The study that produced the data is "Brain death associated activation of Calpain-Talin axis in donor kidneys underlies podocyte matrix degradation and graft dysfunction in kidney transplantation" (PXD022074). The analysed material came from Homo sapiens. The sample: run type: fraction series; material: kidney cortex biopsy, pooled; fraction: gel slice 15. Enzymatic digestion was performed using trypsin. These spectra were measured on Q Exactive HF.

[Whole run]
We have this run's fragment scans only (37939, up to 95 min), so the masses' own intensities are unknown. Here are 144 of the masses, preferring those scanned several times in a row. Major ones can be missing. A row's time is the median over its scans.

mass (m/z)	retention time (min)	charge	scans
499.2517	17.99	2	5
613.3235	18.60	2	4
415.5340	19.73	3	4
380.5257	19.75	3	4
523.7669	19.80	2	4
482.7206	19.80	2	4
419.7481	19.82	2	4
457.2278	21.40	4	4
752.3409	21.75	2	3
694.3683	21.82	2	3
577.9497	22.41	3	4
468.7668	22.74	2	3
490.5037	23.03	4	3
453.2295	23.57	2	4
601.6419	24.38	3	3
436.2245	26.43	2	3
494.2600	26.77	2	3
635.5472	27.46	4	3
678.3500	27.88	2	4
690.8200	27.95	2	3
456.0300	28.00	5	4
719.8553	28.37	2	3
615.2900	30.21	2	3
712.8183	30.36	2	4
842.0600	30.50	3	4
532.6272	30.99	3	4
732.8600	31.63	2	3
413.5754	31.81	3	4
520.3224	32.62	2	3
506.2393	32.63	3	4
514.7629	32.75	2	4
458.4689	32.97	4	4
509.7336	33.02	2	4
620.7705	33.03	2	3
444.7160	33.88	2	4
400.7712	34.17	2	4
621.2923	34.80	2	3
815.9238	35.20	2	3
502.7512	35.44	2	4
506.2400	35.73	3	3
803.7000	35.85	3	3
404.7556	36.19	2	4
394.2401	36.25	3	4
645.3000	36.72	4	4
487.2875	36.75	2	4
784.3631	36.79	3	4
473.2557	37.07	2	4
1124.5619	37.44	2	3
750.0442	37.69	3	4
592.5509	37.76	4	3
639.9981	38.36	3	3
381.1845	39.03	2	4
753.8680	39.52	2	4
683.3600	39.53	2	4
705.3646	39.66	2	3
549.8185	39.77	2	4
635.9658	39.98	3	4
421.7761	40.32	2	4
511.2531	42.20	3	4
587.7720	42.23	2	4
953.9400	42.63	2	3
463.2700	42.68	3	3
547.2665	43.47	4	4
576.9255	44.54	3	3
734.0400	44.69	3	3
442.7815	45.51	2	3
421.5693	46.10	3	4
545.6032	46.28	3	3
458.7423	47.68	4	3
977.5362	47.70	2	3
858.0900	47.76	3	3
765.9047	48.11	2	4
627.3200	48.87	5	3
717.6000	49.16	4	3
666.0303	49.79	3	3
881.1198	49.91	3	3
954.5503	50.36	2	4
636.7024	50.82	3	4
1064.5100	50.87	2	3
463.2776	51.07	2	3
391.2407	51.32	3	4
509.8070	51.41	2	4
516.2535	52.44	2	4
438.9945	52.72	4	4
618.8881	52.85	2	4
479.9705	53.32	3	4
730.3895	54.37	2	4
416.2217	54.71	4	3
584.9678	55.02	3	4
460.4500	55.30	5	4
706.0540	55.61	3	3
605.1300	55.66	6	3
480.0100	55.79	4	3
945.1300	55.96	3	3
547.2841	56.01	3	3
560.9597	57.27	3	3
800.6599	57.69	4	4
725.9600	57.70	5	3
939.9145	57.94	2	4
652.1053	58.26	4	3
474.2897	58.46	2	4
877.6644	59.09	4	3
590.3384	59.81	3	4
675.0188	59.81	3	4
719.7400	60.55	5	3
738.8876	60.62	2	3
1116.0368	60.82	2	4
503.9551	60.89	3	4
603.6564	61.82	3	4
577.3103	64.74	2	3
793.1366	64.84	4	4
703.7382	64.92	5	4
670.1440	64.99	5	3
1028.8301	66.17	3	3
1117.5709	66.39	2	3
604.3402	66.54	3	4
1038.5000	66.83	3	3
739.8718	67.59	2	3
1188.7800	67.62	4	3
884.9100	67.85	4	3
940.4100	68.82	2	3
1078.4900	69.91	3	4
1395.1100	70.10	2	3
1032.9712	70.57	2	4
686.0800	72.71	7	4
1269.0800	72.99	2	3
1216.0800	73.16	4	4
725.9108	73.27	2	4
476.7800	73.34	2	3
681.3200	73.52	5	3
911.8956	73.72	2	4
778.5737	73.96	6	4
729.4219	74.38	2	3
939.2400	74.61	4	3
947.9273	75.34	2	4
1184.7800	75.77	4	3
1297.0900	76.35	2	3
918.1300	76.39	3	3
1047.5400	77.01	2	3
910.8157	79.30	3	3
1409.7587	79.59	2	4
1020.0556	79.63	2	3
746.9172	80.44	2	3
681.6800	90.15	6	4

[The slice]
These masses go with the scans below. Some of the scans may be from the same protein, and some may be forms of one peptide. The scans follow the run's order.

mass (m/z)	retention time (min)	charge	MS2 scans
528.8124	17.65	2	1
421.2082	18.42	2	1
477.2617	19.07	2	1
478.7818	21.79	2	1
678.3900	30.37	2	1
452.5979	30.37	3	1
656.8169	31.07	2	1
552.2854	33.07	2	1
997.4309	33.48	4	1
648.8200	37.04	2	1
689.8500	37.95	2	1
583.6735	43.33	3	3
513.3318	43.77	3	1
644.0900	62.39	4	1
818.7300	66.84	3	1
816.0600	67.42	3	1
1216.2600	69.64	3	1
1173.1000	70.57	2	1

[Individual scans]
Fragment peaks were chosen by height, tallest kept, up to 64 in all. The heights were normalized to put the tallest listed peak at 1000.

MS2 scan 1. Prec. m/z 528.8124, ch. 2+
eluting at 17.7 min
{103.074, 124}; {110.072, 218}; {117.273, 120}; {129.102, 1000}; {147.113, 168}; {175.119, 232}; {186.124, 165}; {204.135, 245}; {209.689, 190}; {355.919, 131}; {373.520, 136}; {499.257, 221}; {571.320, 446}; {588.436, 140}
Interpretation: KGTKAPQAAGK
Reliability: 0.90
From: Obg-like ATPase 1 (OLA1, Q9NTK5)
Marked peaks:
y(1)-H2O	129.10
y(6)	571.32
y(2)	204.14
y(1)	147.11
b(2)	186.12

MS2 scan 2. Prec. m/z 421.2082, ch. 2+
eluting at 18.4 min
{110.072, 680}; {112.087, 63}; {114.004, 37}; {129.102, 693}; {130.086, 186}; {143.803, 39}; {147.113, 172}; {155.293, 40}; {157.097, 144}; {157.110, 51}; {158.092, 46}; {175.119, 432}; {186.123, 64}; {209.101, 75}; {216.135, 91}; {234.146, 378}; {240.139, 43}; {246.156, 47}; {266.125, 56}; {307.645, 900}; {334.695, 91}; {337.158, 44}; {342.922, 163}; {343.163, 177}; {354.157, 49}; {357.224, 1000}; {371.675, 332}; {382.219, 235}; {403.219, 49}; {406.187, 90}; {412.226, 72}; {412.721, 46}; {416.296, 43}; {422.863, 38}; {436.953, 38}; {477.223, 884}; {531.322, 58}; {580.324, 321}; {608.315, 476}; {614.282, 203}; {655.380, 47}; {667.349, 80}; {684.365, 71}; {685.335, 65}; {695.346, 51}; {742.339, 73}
Interpretation: VGAHAC(cam)AR
Reliability: 0.99
From: NF-kappa-B inhibitor beta (NFKBIB, Q15653)
Marked peaks:
y(5)++	307.65
y(4)	477.22
a(2)	129.10
imm(H)	110.07
y(1)	175.12
y(7)++	371.68
y(5)	614.28
y(6)++	343.16
b(2)	157.10
y(3)	406.19
int. AH	209.10
y(7)	742.34
imm(R-NH3)	112.09
int. GAH	266.13
y(1)-H2O	157.11
y(2)	246.16
y(1)-NH3	158.09

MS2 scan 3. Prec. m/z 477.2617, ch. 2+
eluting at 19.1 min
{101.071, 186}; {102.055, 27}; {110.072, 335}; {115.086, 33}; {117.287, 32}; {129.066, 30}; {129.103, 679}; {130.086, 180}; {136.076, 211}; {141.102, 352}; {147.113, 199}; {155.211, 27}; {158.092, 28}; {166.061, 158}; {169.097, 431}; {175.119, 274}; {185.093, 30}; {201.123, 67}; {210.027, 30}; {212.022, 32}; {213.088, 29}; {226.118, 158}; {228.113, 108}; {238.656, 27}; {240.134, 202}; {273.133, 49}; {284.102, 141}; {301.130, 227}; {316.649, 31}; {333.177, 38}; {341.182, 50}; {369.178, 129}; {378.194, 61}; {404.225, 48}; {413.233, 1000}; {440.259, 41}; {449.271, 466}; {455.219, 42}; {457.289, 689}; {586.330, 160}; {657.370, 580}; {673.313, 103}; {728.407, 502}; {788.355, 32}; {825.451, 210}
Interpretation: GAPAAEPGKR
Reliability: 0.99
From: Inhibitor of nuclear factor kappa-B kinase-interacting protein (IKBIP, Q70UQ0)
Marked peaks:
y(8)++	413.23
y(4)	457.29
y(6)	657.37
y(7)	728.41
int. AP	169.10
int. AP-CO	141.10
y(1)	175.12
y(8)	825.45
int. APA	240.13
a(2)	101.07
y(5)	586.33
b(3)	226.12
int. PAAE	369.18
y(8)-H2O++	404.23
y(4)-NH3	440.26
b(2)	129.07
y(1)-NH3	158.09
imm(E)	102.06

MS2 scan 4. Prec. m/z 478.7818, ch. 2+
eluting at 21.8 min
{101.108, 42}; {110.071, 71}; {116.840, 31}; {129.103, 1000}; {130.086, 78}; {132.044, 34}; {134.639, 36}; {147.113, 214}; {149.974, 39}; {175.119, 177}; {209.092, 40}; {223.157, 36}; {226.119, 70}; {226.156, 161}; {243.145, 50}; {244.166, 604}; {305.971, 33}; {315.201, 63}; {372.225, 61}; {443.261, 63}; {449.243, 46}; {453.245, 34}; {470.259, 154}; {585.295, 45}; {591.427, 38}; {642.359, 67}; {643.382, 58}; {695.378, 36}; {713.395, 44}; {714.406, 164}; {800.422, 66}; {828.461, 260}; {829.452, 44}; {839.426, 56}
Interpretation: KPRTTEPK
Reliability: 0.85
Also possible: RLGSVEAPK, 0.05
Another sequence also explains some of the peaks.
From: G/T mismatch-specific thymine DNA glycosylase (TDG, Q13569)
Marked peaks (best match):
y(1)-H2O	129.10
y(2)	244.17
y(7)	828.46
y(1)	147.11
b(2)	226.16
y(1)-NH3	130.09
b(6)	713.40
a(1)	101.11

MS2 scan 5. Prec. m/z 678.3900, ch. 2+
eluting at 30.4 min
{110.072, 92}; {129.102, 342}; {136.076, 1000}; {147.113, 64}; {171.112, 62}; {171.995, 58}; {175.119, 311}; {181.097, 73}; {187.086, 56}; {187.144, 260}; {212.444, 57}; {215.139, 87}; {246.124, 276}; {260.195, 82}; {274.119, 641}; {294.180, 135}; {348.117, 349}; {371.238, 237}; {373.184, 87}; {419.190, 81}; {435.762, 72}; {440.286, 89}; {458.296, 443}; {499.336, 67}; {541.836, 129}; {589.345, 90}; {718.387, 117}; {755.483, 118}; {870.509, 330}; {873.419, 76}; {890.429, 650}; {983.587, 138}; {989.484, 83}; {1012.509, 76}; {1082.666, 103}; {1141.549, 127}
Interpretation: SWVIDQKKPVR
Reliability: 0.90
From: Obg-like ATPase 1 (OLA1, Q9NTK5)
Marked peaks:
b(2)	274.12
y(7)	870.51
y(1)	175.12
a(2)	246.12
y(3)	371.24
y(8)	983.59
y(9)++	541.84
y(6)	755.48
y(9)	1082.67
b(3)	373.18
y(7)++	435.76
y(4)	499.34

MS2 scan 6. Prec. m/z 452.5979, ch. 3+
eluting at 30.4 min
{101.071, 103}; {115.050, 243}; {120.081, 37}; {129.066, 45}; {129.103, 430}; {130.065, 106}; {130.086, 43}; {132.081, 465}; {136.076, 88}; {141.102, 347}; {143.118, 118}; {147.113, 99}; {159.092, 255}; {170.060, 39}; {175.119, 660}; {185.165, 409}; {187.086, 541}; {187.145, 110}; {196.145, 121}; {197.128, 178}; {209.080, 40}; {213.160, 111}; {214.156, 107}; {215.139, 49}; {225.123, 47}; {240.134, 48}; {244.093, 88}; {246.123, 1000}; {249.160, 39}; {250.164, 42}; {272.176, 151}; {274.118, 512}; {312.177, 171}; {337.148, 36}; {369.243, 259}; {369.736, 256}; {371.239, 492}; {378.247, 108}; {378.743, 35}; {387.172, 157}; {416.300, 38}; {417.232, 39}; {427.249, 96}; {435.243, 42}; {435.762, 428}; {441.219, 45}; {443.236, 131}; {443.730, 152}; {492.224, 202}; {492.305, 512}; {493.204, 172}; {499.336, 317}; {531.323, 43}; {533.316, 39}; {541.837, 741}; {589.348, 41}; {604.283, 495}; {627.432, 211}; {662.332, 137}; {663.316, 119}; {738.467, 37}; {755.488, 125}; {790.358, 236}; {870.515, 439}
Same neutral mass as scan 5, at another charge and at about the same time. Recurring here: scan 5's b(2), y(1), y(3), y(4), y(6), y(7), y(7)++ and y(9)++.
Interpretation: SWVIDQKKPVR
Reliability: 0.99
From: Obg-like ATPase 1 (OLA1, Q9NTK5)
Marked peaks:
a(2)	246.12
y(9)++	541.84
y(1)	175.12
b(2)	274.12
y(8)++	492.31
y(3)	371.24
y(7)	870.52
y(7)++	435.76
int. VI-CO	185.17
y(4)	499.34
y(6)-NH3++	369.74
imm(W)	159.09
y(5)	627.43
int. PV	197.13
y(6)	755.49
int. VI	213.16
y(6)++	378.25
imm(Q)	101.07
y(7)-NH3++	427.25
int. DQ	244.09
y(6)-NH3	738.47

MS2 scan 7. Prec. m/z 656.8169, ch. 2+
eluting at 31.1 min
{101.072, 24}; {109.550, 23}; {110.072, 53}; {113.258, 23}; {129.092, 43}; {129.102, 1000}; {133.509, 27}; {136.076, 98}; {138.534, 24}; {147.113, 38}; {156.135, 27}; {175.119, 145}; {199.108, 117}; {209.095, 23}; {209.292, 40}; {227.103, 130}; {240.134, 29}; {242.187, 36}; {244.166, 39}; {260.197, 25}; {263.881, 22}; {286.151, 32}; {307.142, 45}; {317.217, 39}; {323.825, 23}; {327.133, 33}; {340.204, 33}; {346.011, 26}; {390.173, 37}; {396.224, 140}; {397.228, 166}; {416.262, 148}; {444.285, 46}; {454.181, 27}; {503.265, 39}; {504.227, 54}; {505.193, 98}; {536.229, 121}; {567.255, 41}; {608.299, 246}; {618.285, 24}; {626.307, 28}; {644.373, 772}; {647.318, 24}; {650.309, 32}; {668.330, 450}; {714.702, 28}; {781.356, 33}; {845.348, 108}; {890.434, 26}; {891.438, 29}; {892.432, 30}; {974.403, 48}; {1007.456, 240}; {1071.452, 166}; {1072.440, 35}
Interpretation: LKPEYDIM(ox)C(cam)K
Reliability: 0.90
From: Obg-like ATPase 1 (OLA1, Q9NTK5)
Marked peaks:
y(1)-H2O	129.10
y(8)-CH4SO	1007.46
y(8)	1071.45
y(8)++	536.23
y(6)	845.35
imm(Y)	136.08
y(8)-CH4SO++	504.23
y(7)	974.40
y(2)	307.14
y(4)	567.26
y(4)-CH4SO	503.27
y(1)	147.11
b(2)	242.19
y(6)-CH4SO	781.36
y(3)	454.18

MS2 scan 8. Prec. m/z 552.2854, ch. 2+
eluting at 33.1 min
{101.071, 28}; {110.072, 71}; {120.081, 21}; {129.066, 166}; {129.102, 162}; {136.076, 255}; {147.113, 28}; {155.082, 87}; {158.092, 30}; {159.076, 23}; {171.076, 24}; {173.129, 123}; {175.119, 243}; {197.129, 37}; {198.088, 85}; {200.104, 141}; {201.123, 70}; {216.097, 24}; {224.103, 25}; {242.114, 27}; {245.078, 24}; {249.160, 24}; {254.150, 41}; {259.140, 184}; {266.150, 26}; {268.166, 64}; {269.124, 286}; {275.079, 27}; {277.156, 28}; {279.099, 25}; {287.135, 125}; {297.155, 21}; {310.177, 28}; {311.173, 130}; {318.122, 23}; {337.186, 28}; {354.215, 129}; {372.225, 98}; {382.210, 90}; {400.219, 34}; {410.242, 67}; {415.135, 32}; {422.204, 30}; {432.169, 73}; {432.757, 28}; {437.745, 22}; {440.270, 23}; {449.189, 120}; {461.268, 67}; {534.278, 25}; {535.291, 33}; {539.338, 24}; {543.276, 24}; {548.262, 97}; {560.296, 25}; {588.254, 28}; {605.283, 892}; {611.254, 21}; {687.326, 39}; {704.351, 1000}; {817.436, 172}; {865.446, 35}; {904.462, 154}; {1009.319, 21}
Interpretation: AGASIVGVNC(cam)R
Reliability: 0.99
From: S-methylmethionine--homocysteine S-methyltransferase BHMT2 (BHMT2, Q9H2M3)
Marked peaks:
y(6)	704.35
y(5)	605.28
b(4)-H2O	269.12
y(1)	175.12
a(4)	259.14
y(7)	817.44
b(2)	129.07
y(8)	904.46
b(3)	200.10
b(4)	287.14
int. SI-CO	173.13
y(3)	449.19
a(5)	372.23
y(4)	548.26
b(5)-H2O	382.21
int. GAS-H2O	198.09
y(3)-NH3	432.17
int. SI	201.12
y(6)-NH3	687.33
b(5)	400.22
y(1)-NH3	158.09
y(5)-NH3	588.25
a(2)	101.07
int. NC(cam)	275.08
int. GAS	216.10
prec-H2O++	543.28
y(2)-NH3	318.12
int. AS	159.08

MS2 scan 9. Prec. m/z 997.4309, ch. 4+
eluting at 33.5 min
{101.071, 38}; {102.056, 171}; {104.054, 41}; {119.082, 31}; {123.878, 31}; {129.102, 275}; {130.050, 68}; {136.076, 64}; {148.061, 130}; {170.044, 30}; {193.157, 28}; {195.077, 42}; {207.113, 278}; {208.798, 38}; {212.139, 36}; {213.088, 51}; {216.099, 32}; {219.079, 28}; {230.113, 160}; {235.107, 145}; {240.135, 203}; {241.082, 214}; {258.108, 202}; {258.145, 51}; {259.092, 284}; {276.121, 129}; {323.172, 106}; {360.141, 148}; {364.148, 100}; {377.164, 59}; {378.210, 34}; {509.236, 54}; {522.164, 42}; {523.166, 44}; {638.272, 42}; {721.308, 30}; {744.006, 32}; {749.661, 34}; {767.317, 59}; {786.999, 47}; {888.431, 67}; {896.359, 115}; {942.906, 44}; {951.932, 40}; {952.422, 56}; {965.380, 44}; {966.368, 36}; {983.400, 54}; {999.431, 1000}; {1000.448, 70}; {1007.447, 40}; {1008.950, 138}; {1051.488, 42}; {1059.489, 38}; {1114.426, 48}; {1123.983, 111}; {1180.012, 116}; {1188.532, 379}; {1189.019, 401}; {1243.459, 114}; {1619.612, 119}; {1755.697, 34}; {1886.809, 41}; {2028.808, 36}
Interpretation: no reliable match

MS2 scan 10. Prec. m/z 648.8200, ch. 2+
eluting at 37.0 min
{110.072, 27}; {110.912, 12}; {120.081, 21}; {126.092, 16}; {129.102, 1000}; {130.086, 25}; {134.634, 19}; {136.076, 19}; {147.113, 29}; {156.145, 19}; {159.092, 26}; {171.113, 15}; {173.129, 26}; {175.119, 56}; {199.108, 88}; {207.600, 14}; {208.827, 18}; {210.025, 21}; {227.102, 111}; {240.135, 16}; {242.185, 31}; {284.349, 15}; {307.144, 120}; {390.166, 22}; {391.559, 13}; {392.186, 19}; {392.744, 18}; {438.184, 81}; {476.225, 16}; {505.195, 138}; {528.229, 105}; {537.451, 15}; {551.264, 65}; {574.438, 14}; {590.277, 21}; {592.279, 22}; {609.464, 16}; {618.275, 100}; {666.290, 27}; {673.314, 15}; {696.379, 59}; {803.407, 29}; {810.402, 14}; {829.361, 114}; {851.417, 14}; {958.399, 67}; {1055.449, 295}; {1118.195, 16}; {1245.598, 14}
Against scan 7, this peptide measures about 15.99 Da lighter. The peaks in common include that scan's b(2), y(1) and y(2). Moved by the same mass: that scan's y(3) to 438.18, y(4) to 551.26, y(6) to 829.36, y(7) to 958.40, y(8) to 1055.45.
Interpretation: LKPEYDIMC(cam)K
Reliability: 0.99
From: Obg-like ATPase 1 (OLA1, Q9NTK5)
Marked peaks:
y(1)-H2O	129.10
y(8)	1055.45
int. PEYD	505.20
y(2)	307.14
y(6)	829.36
y(8)++	528.23
int. PEYDI	618.28
y(3)	438.18
y(7)	958.40
y(4)	551.26
b(2)	242.19
y(1)	147.11
y(5)	666.29
y(1)-NH3	130.09
y(9)++	592.28
int. PEY	390.17
imm(Y)	136.08

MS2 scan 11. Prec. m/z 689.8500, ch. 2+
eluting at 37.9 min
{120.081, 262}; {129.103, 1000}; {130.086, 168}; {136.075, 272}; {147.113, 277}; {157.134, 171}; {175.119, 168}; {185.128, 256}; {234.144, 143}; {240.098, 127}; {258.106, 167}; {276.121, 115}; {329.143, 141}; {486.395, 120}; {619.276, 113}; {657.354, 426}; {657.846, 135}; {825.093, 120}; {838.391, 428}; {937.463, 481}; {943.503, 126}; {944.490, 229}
Interpretation: no peptide assigned

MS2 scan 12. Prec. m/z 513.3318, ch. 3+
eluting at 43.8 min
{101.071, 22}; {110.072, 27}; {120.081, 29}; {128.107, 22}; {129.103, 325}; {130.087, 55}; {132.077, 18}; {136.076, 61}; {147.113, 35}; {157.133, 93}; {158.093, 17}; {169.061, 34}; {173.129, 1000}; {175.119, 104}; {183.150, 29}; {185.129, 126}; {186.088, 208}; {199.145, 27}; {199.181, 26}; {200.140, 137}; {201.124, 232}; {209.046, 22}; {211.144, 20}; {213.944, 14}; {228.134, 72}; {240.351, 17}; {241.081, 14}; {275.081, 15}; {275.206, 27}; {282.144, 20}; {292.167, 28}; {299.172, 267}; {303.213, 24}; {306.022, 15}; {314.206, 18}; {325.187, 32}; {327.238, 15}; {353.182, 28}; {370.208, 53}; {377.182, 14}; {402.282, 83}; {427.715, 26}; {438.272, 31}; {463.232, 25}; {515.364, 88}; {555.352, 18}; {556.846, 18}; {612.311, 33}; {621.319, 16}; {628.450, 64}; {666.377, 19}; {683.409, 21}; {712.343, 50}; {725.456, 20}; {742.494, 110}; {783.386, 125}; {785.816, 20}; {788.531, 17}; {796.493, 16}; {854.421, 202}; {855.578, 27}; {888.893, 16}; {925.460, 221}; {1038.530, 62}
Interpretation: KVVVEQLNLLVKR
Reliability: 0.90
From: Mannose-6-phosphate isomerase (MPI, P34949)
Marked peaks:
y(6)	742.49
y(1)	175.12
y(4)	515.36
y(3)	402.28
y(5)	628.45
y(7)	855.58
y(2)	303.21
imm(Q)	101.07
b(6)	683.41
b(2)-NH3	211.14
y(6)-NH3	725.46
b(6)-NH3	666.38
b(5)	555.35
y(9)++	556.85
y(1)-NH3	158.09
b(7)	796.49
b(3)	327.24
Probably co-isolated: SLIANLAAANC(cam)YKK, 3+, precursor 512.95. Ions: y(1) 147.11, b(2) 201.12, y(2) 275.21, b(3) 314.21, y(3) 438.27, y(5) 712.34, y(6) 783.39, y(7) 854.42, y(8) 925.46

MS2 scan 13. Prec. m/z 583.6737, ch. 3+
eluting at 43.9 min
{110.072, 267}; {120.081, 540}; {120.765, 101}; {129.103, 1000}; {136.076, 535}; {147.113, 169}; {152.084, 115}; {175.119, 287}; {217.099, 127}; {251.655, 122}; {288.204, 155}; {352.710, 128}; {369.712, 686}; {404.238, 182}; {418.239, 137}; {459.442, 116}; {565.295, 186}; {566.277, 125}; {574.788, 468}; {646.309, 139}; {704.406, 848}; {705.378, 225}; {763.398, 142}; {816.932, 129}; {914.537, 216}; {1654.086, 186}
Interpretation: GQDIKVPPPLPQFGKK
Reliability: 0.90
From: Creatine kinase S-type, mitochondrial (CKMT2, P17540)
Marked peaks:
y(1)-H2O	129.10
y(6)	704.41
b(7)++	369.71
imm(F)	120.08
y(1)	147.11
b(8)++	418.24
y(6)++	352.71

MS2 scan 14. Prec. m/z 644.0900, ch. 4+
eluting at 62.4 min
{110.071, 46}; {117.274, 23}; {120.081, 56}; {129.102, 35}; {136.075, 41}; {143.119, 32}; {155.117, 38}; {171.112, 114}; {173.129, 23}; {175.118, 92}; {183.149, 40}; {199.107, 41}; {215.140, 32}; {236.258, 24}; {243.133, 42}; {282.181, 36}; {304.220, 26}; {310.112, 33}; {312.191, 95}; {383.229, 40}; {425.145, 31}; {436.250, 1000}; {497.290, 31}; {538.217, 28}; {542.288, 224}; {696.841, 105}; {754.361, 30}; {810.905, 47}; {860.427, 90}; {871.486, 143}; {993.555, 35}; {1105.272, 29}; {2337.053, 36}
Interpretation: TPLAVELEVLDGHDPDPGRLLC(cam)R as its M+1 isotope
Reliability: 0.90
From: Acyl-coenzyme A thioesterase 1 (ACOT1, Q86TX2)
Marked peaks:
y(7)++	436.25
y(9)++	542.29
y(7)	871.49
a(2)	171.11
y(12)++	696.84
b(3)	312.19
y(1)	175.12
y(15)++	860.43
y(14)++	810.91
imm(H)	110.07
int. EL	243.13
b(2)	199.11
b(4)	383.23
int. PLA	282.18
int. DGH	310.11
int. EL-CO	215.14
y(13)++	754.36

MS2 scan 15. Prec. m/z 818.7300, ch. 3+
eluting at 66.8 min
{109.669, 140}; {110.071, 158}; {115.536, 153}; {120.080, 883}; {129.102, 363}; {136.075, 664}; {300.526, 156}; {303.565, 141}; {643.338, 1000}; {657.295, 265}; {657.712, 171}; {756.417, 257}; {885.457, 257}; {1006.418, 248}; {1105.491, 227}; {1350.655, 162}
Interpretation: HGGELYFSDVYTSLELPEEIR
Reliability: 0.90
From: Arsenite methyltransferase (AS3MT, Q9HBK9)
Marked peaks:
y(5)	643.34
imm(F)	120.08
imm(Y)	136.08
b(6)	657.30
y(6)	756.42
y(7)	885.46
b(9)	1006.42
b(10)	1105.49
imm(H)	110.07

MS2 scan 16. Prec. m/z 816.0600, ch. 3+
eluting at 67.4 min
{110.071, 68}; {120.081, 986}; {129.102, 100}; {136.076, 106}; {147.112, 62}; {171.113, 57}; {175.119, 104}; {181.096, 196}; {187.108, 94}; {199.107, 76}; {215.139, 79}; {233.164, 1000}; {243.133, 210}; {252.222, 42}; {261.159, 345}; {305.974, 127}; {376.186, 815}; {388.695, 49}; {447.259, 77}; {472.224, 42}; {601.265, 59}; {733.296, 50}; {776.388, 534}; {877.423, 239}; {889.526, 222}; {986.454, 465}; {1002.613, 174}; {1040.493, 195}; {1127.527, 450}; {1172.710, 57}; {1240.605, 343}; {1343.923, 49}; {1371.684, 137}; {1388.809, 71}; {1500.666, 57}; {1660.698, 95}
Interpretation: FIDVPTLC(cam)EMLSYTPSSSKDR
Reliability: 0.99
From: Mannose-6-phosphate isomerase (MPI, P34949)
Marked peaks:
a(2)	233.16
imm(F)	120.08
b(3)	376.19
y(7)	776.39
y(17)++	986.45
y(10)	1127.53
b(2)	261.16
y(11)	1240.61
y(8)	877.42
int. PT-H2O	181.10
y(9)	1040.49
imm(Y)	136.08
y(1)	175.12
y(14)	1660.70
int. TL	215.14
int. PT	199.11
int. PTLC(cam)E	601.27
y(13)	1500.67
int. PT-CO	171.11
y(7)++	388.70

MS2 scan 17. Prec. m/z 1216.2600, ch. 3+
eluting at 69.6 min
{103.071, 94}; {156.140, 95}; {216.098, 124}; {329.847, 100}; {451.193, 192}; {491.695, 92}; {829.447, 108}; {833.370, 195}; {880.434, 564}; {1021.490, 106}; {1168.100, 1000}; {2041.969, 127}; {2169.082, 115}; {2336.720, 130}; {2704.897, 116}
Interpretation: SQEDPYLSIYDPPVPDFTIMKTEVPGSVTEYK as its M+1 isotope
Reliability: 0.60
Also possible: something unlisted, 0.40
From: Mannose-6-phosphate isomerase (MPI, P34949), if the peptide is right
Marked peaks:
y(21)++	1168.10
y(8)	880.43
b(7)	833.37
b(2)	216.10

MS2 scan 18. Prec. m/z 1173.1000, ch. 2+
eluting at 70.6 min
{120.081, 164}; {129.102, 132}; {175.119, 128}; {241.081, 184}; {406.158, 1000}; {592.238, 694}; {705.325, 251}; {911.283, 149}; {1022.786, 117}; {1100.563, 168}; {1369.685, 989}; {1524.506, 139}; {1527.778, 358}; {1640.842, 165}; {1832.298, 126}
Interpretation: (ac)-SEFWLISAPGDKENLQALER
Reliability: 0.90
From: V-type proton ATPase subunit C 2 (ATP6V1C2, Q8NEY4)
Marked peaks:
b(3)	406.16
y(12)	1369.69
b(4)	592.24
y(14)	1527.78
b(5)	705.33
b(2)-H2O	241.08
y(15)	1640.84
imm(F)	120.08
y(1)	175.12

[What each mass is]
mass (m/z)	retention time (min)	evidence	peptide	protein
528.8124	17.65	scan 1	KGTKAPQAAGK	OLA1
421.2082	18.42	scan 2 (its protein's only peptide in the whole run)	VGAHAC(cam)AR	NFKBIB (rests on one peptide)
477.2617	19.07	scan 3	GAPAAEPGKR	IKBIP
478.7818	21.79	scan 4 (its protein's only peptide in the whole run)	KPRTTEPK	TDG (rests on one peptide)
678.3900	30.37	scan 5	SWVIDQKKPVR	OLA1
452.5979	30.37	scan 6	SWVIDQKKPVR	OLA1
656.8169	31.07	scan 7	LKPEYDIM(ox)C(cam)K	OLA1
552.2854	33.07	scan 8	AGASIVGVNC(cam)R	BHMT2
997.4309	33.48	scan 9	no label	-
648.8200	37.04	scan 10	LKPEYDIMC(cam)K	OLA1
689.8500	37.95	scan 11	no label	-
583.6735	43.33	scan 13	GQDIKVPPPLPQFGKK	CKMT2
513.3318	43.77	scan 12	KVVVEQLNLLVKR	MPI
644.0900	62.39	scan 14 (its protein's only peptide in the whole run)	TPLAVELEVLDGHDPDPGRLLC(cam)R as its M+1 isotope	ACOT1 (rests on one peptide)
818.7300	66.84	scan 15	HGGELYFSDVYTSLELPEEIR	AS3MT
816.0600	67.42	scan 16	FIDVPTLC(cam)EMLSYTPSSSKDR	MPI
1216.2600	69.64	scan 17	SQEDPYLSIYDPPVPDFTIMKTEVPGSVTEYK as its M+1 isotope (uncertain)	MPI, if the peptide is right
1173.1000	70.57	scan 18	(ac)-SEFWLISAPGDKENLQALER	ATP6V1C2

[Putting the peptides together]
- Scans 1, 5, 6, 7 and 10: 3 peptides of Obg-like ATPase 1 (OLA1, Q9NTK5). These scans cover residues 179-188, 191-201 and 323-333 of its 396 residues.
- Scans 12 and 16: 2 peptides of Mannose-6-phosphate isomerase (MPI, P34949). These scans cover residues 207-219 and 302-322 of its 423 residues. Scan 17 may belong here too.